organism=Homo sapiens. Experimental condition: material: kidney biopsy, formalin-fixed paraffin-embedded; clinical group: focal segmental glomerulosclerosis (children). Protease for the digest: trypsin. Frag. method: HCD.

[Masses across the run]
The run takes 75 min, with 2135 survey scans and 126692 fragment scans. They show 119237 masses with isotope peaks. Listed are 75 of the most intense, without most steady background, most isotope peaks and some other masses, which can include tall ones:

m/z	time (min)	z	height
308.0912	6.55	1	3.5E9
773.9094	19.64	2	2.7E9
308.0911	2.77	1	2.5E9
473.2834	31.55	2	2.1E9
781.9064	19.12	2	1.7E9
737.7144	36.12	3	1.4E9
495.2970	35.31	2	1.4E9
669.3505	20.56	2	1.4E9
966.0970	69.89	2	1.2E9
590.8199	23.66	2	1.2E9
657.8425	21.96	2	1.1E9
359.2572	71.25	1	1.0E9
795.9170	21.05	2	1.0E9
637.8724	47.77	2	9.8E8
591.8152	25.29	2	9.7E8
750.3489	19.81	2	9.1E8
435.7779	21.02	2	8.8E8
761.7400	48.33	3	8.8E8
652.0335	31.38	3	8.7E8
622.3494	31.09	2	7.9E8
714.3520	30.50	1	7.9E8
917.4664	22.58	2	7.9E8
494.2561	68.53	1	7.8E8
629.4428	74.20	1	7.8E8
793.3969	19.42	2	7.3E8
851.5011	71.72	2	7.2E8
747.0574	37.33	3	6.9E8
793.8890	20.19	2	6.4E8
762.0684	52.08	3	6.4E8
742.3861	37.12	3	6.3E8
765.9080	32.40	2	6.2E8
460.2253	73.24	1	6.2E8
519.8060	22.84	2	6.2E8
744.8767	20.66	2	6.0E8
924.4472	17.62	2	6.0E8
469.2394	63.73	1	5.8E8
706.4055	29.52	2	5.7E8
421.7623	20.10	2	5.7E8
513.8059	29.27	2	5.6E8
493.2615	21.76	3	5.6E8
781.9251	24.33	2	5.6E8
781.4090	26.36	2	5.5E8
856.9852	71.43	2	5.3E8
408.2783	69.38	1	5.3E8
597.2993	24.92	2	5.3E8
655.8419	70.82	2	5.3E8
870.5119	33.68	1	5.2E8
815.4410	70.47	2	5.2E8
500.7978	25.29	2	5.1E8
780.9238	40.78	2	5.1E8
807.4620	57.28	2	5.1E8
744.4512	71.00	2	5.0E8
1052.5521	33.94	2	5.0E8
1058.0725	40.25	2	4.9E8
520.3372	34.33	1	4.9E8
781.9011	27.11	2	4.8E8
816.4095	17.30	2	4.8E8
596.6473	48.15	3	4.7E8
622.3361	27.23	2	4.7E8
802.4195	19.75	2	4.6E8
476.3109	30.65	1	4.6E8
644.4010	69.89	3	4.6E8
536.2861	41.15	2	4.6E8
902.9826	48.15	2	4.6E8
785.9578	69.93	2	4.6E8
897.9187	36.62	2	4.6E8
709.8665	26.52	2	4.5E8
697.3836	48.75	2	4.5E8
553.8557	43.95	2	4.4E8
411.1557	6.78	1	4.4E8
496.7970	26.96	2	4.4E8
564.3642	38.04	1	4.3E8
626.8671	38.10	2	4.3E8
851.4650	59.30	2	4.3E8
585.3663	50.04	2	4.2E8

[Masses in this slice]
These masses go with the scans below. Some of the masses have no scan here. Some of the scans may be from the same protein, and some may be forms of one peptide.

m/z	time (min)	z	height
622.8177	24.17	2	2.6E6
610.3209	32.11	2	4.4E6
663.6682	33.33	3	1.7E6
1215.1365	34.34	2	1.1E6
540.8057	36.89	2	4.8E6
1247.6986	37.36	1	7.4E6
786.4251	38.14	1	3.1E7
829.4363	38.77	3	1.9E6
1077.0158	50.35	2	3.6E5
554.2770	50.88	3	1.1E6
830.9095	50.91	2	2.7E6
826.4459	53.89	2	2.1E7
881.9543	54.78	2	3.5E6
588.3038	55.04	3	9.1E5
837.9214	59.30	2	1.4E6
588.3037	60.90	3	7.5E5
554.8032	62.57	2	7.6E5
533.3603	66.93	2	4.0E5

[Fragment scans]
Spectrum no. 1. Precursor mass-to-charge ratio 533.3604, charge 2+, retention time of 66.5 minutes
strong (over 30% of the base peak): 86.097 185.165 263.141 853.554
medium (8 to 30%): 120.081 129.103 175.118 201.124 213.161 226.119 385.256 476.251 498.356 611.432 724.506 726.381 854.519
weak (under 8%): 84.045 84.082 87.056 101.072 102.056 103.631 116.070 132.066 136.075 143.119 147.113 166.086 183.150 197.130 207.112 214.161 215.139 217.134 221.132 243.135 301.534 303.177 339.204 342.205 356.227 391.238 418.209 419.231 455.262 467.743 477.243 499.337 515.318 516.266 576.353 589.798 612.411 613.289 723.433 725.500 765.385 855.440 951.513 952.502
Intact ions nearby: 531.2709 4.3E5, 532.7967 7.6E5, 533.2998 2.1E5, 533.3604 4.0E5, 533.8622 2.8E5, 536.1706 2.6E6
Explained peaks:
mz,ion
86.097,Imm-L/I
185.165,a2
853.554,y7
213.161,b2
611.432,y5
385.256,y3
724.506,y6
175.118,y1
342.205,b3
243.135,int(LE)
102.056,Imm-E
215.139,int(LE-CO)
84.045,Imm-E-H2O
Candidate: VLELLLPIR
ID confidence: 0.98
Alternative assignments: n/a
Protein: Tetratricopeptide repeat protein 38 (TTC38, Q5R3I4)

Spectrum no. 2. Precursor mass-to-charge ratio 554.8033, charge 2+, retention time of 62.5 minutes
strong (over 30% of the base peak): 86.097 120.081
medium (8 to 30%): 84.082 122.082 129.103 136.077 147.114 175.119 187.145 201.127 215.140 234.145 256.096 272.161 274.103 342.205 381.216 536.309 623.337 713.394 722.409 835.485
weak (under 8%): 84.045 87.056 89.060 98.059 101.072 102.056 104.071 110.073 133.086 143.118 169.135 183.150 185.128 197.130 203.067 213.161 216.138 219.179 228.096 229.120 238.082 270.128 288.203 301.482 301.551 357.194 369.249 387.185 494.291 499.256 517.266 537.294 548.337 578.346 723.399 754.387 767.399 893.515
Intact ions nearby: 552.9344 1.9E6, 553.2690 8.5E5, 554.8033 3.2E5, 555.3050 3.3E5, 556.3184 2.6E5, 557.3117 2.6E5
Explained peaks:
mz,ion
86.097,Imm-L/I
120.081,Imm-F
274.103,b3
722.409,y6
256.096,b3-H2O
129.103,y1-H2O
381.216,y3
272.161,int(SAI)
147.114,y1
623.337,y5
234.145,y2
84.082,Imm-K-NH3
835.485,y7
342.205,int(IVE)
387.185,b4
84.045,Imm-E-H2O
102.056,Imm-E
494.291,y4
203.067,b2
229.120,int(VE)
185.128,int(AI)
216.138,y2-H2O
213.161,int(IV)
Candidate: [+27.9949]-SSAIVEIFSK
ID confidence: 0.85
Alternative assignments: n/a
Protein: LIM domain and actin-binding protein 1 (LIMA1, Q9UHB6)

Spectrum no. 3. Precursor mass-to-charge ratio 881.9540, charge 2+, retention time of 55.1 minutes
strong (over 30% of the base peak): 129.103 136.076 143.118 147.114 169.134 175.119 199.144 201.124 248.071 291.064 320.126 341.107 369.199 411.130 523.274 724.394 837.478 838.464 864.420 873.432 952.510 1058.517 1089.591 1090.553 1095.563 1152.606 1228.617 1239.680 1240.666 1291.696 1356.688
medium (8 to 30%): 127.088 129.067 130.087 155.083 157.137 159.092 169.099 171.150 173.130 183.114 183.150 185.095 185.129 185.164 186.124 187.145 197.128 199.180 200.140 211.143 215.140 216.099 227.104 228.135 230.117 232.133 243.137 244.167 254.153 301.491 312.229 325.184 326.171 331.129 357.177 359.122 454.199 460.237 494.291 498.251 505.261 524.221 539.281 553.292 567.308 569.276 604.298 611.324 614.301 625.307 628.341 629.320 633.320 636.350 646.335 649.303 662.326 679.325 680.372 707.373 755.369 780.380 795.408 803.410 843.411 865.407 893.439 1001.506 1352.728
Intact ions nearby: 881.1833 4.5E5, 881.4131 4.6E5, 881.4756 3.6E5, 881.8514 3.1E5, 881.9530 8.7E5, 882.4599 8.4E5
Explained peaks:
mz,ion
136.076,Imm-Y
1239.680,y10
248.071,b2
175.119,y1
411.130,b3
369.199,y2
952.510,y7
873.432,precursor-NH3^2
837.478,y6
1352.728,y11
611.324,y4
498.251,y3
524.221,b4
707.373,y5-NH3
Candidate: SC[+57.0215]YLSSLDLLLEH[+57.0215]R
ID confidence: 0.75
Alternative assignments: n/a
Protein: ADP-ribose glycohydrolase MACROD1 (MACROD1, Q9BQ69), if the peptide is right

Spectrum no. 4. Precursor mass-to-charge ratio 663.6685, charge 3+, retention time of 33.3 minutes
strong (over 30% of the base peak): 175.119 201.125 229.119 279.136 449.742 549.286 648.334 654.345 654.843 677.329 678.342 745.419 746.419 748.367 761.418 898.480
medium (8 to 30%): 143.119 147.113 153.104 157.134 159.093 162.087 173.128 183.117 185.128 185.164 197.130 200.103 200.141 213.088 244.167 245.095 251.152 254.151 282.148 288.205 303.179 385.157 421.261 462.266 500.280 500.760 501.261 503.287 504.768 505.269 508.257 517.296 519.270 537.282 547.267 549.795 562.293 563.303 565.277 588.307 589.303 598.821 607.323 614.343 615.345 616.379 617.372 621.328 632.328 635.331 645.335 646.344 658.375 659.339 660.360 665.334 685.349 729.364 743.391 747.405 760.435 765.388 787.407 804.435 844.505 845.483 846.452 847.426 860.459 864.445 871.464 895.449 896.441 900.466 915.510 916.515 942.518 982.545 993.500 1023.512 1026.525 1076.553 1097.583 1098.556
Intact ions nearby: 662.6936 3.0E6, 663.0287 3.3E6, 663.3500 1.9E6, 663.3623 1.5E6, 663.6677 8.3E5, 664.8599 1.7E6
Explained peaks:
mz,ion
748.367,y7
677.329,y6
244.167,y2
864.445,b8
505.269,y4
765.388,b7
147.113,y1
846.452,b8-H2O
895.449,y8
993.500,b9
607.323,b5
562.293,y5
1076.553,b10-H2O
589.303,b5-H2O
847.426,b8-NH3
508.257,b4
Candidate: EQLHVSAVETFAN[+0.9840]GNFPK
ID confidence: 0.98
Alternative assignments: n/a
Protein: Tetratricopeptide repeat protein 38 (TTC38, Q5R3I4)

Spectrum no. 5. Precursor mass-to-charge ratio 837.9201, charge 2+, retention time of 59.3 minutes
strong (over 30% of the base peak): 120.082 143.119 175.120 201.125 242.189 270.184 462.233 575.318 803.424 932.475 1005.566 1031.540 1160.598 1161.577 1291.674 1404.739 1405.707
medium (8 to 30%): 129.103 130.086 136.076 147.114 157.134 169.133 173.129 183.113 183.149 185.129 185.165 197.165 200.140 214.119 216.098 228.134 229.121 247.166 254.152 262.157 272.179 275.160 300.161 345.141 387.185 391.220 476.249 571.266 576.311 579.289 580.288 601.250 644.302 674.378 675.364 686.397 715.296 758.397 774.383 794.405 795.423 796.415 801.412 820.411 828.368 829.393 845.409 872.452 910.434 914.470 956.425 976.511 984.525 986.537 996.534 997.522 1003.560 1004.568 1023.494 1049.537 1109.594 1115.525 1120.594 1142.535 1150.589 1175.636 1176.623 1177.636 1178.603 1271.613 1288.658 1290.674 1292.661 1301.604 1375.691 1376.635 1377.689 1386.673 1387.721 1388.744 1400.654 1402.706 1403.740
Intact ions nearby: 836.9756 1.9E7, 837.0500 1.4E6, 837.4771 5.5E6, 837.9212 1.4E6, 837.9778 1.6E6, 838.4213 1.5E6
Explained peaks: no ion series assigned
Candidate: no peptide assigned

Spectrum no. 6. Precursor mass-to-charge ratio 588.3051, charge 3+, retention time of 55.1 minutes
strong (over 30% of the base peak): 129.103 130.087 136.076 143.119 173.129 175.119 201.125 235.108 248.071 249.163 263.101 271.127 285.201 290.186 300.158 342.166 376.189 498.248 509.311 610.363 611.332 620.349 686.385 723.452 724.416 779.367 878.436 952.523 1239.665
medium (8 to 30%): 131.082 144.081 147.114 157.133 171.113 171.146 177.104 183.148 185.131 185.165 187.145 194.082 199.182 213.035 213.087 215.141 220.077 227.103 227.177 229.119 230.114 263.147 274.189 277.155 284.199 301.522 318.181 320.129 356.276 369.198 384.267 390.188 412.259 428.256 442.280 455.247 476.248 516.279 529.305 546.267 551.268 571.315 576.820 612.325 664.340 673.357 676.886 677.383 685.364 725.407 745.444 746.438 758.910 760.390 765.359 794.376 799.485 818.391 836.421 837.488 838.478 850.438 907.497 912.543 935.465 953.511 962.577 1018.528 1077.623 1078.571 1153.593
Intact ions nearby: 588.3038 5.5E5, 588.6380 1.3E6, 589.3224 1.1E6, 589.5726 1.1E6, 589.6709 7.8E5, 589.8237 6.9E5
Explained peaks:
mz,ion
136.076,Imm-Y
611.332,y4
248.071,b2
175.119,y1
724.416,y5
620.349,y10^2
952.523,y7
498.248,y3
1239.665,y10
837.488,y6
369.198,y2
220.077,a2
677.383,y11^2 M+1
676.886,y11^2
576.820,y9^2
Candidate: SC[+57.0215]YLSSLDLLLEH[+57.0215]R
ID confidence: 0.90
Alternative assignments: n/a
Protein: ADP-ribose glycohydrolase MACROD1 (MACROD1, Q9BQ69)

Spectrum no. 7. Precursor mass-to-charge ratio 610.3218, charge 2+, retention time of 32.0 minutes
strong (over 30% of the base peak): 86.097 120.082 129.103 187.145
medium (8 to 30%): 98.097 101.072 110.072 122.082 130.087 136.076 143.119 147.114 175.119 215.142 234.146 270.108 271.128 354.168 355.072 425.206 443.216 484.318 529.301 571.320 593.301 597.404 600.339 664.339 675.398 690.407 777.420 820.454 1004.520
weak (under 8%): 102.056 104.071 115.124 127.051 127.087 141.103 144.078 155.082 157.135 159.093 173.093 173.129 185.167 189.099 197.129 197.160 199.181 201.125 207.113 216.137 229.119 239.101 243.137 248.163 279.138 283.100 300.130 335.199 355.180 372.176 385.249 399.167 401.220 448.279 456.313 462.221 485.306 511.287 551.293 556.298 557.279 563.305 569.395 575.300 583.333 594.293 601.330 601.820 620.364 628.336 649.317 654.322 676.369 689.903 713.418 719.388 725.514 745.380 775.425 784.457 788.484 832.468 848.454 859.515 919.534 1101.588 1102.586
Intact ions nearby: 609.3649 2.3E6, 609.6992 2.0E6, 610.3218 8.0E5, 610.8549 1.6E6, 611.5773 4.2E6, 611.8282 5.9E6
Explained peaks: no ion series assigned
Candidate: no confident match

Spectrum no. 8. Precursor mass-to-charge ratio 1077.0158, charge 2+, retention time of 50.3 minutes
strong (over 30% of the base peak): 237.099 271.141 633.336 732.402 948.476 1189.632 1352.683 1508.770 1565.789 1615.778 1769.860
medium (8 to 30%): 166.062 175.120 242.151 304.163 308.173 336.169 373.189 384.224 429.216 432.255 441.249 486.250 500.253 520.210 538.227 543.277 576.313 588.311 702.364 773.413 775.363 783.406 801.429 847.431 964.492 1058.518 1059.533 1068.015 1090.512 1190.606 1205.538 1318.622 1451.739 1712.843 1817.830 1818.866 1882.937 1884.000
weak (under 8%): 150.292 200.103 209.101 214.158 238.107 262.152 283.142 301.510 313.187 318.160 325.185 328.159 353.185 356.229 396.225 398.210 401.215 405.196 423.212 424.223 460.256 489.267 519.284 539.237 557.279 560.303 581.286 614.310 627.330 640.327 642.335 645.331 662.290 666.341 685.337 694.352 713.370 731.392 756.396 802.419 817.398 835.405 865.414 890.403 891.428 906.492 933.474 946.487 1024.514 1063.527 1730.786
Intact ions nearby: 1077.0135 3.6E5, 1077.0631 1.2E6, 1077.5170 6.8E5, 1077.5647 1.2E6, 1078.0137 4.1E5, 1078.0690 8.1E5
Explained peaks:
mz,ion
1615.778,y14
948.476,b9
237.099,b2
538.227,b5
175.120,y1
1068.015,precursor-H2O^2
336.169,b3
520.210,b5-H2O
166.062,b1
775.363,y6
1318.622,y11
1090.512,y9
1817.830,y16
304.163,y2
1205.538,y10
308.173,a3
817.398,b8-H2O
318.160,b3-H2O
890.403,y7
405.196,b4-H2O
1063.527,b10
1730.786,y15
662.290,y5
209.101,a2
835.405,b8
Candidate: [+27.9949]-HAVSDPSILDSLDLNEDER
ID confidence: 0.80
Alternative assignments: n/a
Protein: Eukaryotic translation initiation factor 2 subunit 1 (EIF2S1, P05198), if the peptide is right

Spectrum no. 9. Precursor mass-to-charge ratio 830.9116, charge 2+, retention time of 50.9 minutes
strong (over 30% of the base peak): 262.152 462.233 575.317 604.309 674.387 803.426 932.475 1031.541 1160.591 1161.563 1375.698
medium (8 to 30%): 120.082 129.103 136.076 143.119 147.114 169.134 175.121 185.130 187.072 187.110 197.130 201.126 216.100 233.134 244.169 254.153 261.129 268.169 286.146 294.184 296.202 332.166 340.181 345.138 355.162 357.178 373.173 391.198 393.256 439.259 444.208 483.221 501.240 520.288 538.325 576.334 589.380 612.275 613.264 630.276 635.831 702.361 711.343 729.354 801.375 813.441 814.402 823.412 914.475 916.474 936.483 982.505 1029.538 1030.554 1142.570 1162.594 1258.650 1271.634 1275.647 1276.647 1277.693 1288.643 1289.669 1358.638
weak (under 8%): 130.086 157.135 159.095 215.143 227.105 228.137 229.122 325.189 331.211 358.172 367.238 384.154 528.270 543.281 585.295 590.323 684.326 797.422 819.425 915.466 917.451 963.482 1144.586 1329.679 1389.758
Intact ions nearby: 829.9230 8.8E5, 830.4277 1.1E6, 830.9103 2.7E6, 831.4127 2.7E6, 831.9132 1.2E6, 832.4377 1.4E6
Explained peaks:
mz,ion
932.475,y8
1031.541,y9
1160.591,y10
575.317,y5
803.426,y7
462.233,y4
262.152,y2
674.387,y6
175.121,y1
216.100,int(SQ)
391.198,y3
630.276,b6
1288.643,y11
373.173,b4
444.208,int(VSQE)
1142.570,y10-H2O
187.072,b2
355.162,b4-H2O
187.110,int(VS)
185.130,int(LA)
357.178,int(QEV)
1358.638,y12-NH3
483.221,b5-H2O
157.135,int(LA-CO)
Candidate: ADVSQEVEEVLAESR
ID confidence: 0.99
Alternative assignments: n/a
Protein: Solute carrier family 2, facilitated glucose transporter member 9 (SLC2A9, Q9NRM0)

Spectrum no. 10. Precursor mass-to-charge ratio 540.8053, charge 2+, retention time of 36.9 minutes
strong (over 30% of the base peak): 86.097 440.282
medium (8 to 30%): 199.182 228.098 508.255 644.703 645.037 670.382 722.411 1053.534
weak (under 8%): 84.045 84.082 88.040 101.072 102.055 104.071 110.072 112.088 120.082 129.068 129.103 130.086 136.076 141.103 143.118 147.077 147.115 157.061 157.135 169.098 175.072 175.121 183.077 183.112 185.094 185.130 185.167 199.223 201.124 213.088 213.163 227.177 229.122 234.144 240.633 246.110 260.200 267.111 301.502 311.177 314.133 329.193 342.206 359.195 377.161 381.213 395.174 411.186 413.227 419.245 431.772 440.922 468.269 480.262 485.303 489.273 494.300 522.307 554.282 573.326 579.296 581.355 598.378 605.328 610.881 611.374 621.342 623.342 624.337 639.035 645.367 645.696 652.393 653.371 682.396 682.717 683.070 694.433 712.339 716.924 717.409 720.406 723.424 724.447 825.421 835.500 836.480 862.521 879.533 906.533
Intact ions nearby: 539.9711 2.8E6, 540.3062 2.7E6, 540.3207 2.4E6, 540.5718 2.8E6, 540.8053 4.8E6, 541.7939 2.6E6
Against scan 2, the neutral mass is about 28.00 Da lighter. Shared peaks include scan 2's y1, y2, y3, y4, y5, y6 and y7. Moved by the same mass: scan 2's b2 to 175.072, b3 to 246.110, b4 to 359.195.
Explained peaks:
mz,ion
86.097,Imm-L/I
722.411,y6
228.098,b3-H2O
246.110,b3
120.082,Imm-F
381.213,y3
129.103,y1-H2O
147.077,a2
623.342,y5
157.061,b2-H2O
175.072,b2
147.115,y1
342.206,int(IVE)
234.144,y2
835.500,y7
84.082,Imm-K-NH3
906.533,y8
494.300,y4
102.055,Imm-E
84.045,Imm-E-H2O
359.195,b4
130.086,y1-NH3
489.273,int(VEIF)
605.328,y5-H2O
Candidate: SSAIVEIFSK
ID confidence: 0.99
Alternative assignments: n/a
Protein: LIM domain and actin-binding protein 1 (LIMA1, Q9UHB6)

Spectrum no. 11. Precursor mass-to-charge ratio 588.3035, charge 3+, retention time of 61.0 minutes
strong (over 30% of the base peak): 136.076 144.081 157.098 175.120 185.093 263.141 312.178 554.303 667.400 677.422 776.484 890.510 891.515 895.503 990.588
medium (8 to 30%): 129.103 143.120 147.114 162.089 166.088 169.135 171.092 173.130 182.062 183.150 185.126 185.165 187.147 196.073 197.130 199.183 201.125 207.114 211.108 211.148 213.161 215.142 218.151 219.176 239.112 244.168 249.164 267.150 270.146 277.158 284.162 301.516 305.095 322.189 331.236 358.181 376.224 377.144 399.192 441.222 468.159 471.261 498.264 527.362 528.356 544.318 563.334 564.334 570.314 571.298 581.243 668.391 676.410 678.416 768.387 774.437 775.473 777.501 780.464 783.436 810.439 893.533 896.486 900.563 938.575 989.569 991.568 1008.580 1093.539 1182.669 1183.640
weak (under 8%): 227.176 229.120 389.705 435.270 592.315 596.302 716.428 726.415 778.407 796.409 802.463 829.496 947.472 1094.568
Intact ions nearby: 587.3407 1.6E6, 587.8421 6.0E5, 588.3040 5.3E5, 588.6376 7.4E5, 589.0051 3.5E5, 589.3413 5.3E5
Explained peaks:
mz,ion
136.076,Imm-Y
990.588,y8-H2O
554.303,y4
895.503,y7
175.120,y1
312.178,y2
667.400,y5
1182.669,y10
991.568,y8-NH3
441.222,y3
780.464,y6
305.095,b2
468.159,b3
581.243,b4
1008.580,y8
Candidate: [+57.0215]-SC[+57.0215]YLSSLDLLLEHR
ID confidence: 0.90
Alternative assignments: n/a
Protein: ADP-ribose glycohydrolase MACROD1 (MACROD1, Q9BQ69)

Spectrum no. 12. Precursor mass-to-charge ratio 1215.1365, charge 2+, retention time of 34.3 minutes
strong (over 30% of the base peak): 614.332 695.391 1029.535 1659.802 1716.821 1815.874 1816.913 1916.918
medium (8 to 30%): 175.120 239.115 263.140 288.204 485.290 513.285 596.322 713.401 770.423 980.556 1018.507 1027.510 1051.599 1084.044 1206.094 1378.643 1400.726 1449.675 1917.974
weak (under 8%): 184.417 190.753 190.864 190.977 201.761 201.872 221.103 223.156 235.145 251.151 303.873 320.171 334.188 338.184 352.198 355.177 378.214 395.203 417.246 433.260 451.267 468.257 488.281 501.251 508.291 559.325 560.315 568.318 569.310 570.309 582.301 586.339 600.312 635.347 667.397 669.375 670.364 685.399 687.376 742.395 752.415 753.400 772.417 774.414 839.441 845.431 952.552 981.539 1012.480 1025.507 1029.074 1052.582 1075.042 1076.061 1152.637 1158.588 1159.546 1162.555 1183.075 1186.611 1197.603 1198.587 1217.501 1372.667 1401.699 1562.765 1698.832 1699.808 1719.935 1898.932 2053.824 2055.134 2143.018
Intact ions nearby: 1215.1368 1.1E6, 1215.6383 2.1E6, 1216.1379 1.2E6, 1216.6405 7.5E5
Explained peaks:
mz,ion
1716.821,y17
1659.802,y16
1029.535,y10
695.391,b6-H2O
614.332,b5
1027.510,y20^2
513.285,b4
770.423,b7
1449.675,y14
713.401,b6
1378.643,y13
596.322,b5-H2O
485.290,a4
1400.726,b13
288.204,y2
1018.507,y20-H2O^2
1051.599,b10
239.115,int(HT)
263.140,b2
1084.044,y21^2
175.120,y1
980.556,b9
251.151,int(IH)
752.415,b7-H2O
586.339,a5
669.375,y6-H2O
774.414,y7
1158.588,y11
352.198,int(IHT)
1197.603,y12-H2O
395.203,int(HTVG)
235.145,a2
223.156,int(IH-CO)
559.325,y5
334.188,int(IHT-H2O)
338.184,int(HTV)
221.103,int(HT-H2O)
1699.808,y17-NH3
1198.587,y12-NH3
1075.042,y21-H2O^2
417.246,y3
488.281,y4
687.376,y6
1562.765,y15
670.364,y6-NH3
320.171,int(HTV-H2O)
845.431,y8
451.267,int(VIHT)
1698.832,y17-H2O
1898.932,y19-H2O
Candidate: YVIHTVGPIAYGEPSASQAAELR
ID confidence: 0.99
Alternative assignments: n/a
Protein: ADP-ribose glycohydrolase MACROD1 (MACROD1, Q9BQ69)

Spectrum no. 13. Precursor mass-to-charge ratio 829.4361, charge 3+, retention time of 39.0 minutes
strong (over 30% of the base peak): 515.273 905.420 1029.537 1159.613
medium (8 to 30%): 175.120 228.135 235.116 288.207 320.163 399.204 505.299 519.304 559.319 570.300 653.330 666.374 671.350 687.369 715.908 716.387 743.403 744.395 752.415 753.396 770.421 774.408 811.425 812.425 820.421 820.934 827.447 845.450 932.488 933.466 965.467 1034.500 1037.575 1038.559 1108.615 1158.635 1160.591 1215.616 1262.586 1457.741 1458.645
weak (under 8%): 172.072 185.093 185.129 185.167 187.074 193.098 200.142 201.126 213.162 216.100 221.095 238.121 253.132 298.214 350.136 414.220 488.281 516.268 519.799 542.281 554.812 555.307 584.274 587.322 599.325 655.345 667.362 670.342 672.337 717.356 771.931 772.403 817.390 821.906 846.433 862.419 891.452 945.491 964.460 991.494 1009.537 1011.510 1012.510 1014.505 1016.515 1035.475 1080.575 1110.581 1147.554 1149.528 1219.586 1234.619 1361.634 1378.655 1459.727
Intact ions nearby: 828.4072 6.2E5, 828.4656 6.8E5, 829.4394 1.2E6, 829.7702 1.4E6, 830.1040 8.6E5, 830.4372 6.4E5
Relative to scan 12, this peptide measures about 57.03 Da heavier. Shared peaks include that scan's y2, y4, y5, y6, y7, y8, y10 and y13. Moved by the same mass: that scan's b2 to 320.163, b4 to 570.300, b5 to 671.350, b6 to 770.421, b7 to 827.447.
Explained peaks:
mz,ion
1029.537,y10
515.273,y10^2
827.447,b7
1108.615,b10
774.408,y7
175.120,y1
932.488,y9
1215.616,y12
845.450,y8
1037.575,b9
752.415,b6-H2O
1457.741,b13
770.421,b6
812.425,b15-H2O^2
671.350,b5
559.319,y5
570.300,b4
288.207,y2
687.369,y6
320.163,b2
653.330,b5-H2O
221.095,b1
554.812,b10^2
216.100,int(SQ)
185.129,int(IA)
488.281,y4
1361.634,y13-NH3
193.098,a1
185.093,int(PS)
821.906,y16-NH3^2
1378.655,y13
1012.510,y10-NH3
1011.510,y10-H2O
1147.554,b22-H2O^2
991.494,b19-NH3^2
187.074,int(GE)
350.136,int(YGE)
891.452,b17-H2O^2
414.220,b7^2
670.342,y6-NH3
Candidate: [+57.0215]-YVIHTVGPIAYGEPSASQAAELR
ID confidence: 0.75
Alternative assignments: YVIH[+57.0215]TVGPIAYGEPSASQAAELR (0.05)
Protein: ADP-ribose glycohydrolase MACROD1 (MACROD1, Q9BQ69)

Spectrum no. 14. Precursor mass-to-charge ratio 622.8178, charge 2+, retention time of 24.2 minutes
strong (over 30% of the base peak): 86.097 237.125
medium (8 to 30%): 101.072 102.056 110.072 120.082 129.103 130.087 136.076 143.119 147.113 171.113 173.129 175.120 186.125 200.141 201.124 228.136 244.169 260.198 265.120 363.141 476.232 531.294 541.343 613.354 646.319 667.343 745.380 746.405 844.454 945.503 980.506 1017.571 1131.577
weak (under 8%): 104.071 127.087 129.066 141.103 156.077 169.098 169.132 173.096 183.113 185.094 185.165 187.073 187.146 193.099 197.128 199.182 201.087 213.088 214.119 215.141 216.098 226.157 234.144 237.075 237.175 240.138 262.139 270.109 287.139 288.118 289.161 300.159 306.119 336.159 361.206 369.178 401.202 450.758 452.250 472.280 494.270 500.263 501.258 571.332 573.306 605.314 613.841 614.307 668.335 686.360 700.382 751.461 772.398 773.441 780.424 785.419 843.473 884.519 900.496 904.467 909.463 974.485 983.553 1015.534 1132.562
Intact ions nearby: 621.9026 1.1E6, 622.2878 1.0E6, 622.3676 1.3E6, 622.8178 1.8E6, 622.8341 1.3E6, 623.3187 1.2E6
Explained peaks:
mz,ion
86.097,Imm-L/I
237.125,a2
129.103,y1-H2O
147.113,y1
120.082,Imm-F
265.120,b2
136.076,Imm-Y
980.506,y9
102.056,Imm-E
101.072,Imm-Q
667.343,y6
130.087,y1-NH3
909.463,y8
780.424,y7
452.250,y4
336.159,b3
234.144,y2
614.307,precursor-NH3^2
401.202,int(AEIS)
Candidate: TYAEISQAFSK
ID confidence: 0.99
Alternative assignments: n/a
Protein: Solute carrier family 2, facilitated glucose transporter member 9 (SLC2A9, Q9NRM0)

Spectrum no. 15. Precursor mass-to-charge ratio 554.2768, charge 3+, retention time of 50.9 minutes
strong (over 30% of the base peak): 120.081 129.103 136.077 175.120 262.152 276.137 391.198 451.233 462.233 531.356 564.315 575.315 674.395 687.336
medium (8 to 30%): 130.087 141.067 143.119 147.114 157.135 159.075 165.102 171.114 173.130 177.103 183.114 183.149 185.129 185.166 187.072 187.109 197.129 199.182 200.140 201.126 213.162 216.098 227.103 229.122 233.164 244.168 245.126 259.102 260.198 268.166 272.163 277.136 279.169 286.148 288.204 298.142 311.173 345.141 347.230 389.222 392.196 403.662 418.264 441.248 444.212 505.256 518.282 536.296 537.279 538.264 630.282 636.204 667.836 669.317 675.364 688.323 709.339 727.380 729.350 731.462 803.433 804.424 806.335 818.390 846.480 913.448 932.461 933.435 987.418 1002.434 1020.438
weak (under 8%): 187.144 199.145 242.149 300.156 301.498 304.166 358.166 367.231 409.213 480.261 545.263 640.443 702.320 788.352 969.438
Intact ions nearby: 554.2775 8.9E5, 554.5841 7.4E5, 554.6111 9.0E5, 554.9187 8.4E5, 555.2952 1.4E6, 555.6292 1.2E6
The same neutral mass as scan 9, at another charge and at about the same time. Shared peaks include that scan's y1, y2, y3, y4, y5, y6, y7 and y8.
Explained peaks:
mz,ion
462.233,y4
575.315,y5
175.120,y1
262.152,y2
391.198,y3
674.395,y6
803.433,y7
630.282,b6
932.461,y8
187.072,b2
444.212,y4-H2O
729.350,b7
987.418,b9
345.141,int(SQE)
159.075,a2
245.126,y2-NH3
358.166,int(EVE)
969.438,b9-H2O
Candidate: ADVSQEVEEVLAESR
ID confidence: 0.99
Alternative assignments: n/a
Protein: Solute carrier family 2, facilitated glucose transporter member 9 (SLC2A9, Q9NRM0)

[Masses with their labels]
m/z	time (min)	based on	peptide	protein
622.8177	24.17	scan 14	TYAEISQAFSK	SLC2A9
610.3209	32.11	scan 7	not assigned	-
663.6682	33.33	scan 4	EQLHVSAVETFAN[+0.9840]GNFPK	TTC38
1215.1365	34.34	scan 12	YVIHTVGPIAYGEPSASQAAELR	MACROD1
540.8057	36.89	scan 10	SSAIVEIFSK	LIMA1
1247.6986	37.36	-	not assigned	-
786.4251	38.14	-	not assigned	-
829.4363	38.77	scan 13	[+57.0215]-YVIHTVGPIAYGEPSASQAAELR (site uncertain)	MACROD1
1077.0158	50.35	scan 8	[+27.9949]-HAVSDPSILDSLDLNEDER (uncertain)	EIF2S1, if the peptide is right
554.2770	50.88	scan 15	ADVSQEVEEVLAESR	SLC2A9
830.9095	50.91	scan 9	ADVSQEVEEVLAESR	SLC2A9
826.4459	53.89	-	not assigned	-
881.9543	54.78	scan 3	SC[+57.0215]YLSSLDLLLEH[+57.0215]R (uncertain)	MACROD1, if the peptide is right
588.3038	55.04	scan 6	SC[+57.0215]YLSSLDLLLEH[+57.0215]R	MACROD1
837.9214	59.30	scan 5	not assigned	-
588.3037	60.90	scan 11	[+57.0215]-SC[+57.0215]YLSSLDLLLEHR	MACROD1
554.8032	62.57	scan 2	[+27.9949]-SSAIVEIFSK	LIMA1
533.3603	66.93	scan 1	VLELLLPIR	TTC38

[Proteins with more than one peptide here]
- Scans 1 and 4: 2 peptides of Tetratricopeptide repeat protein 38 (TTC38, Q5R3I4). These scans cover residues 109-126 and 394-402 of its 469 residues.
- Scans 6, 11, 12 and 13: 2 peptides of ADP-ribose glycohydrolase MACROD1 (MACROD1, Q9BQ69). These scans cover residues 222-258 of its 325 residues. Scan 3 may belong here too.
- Scans 9, 14 and 15: 2 peptides of Solute carrier family 2, facilitated glucose transporter member 9 (SLC2A9, Q9NRM0). These scans cover residues 280-294 and 506-516 of its 540 residues.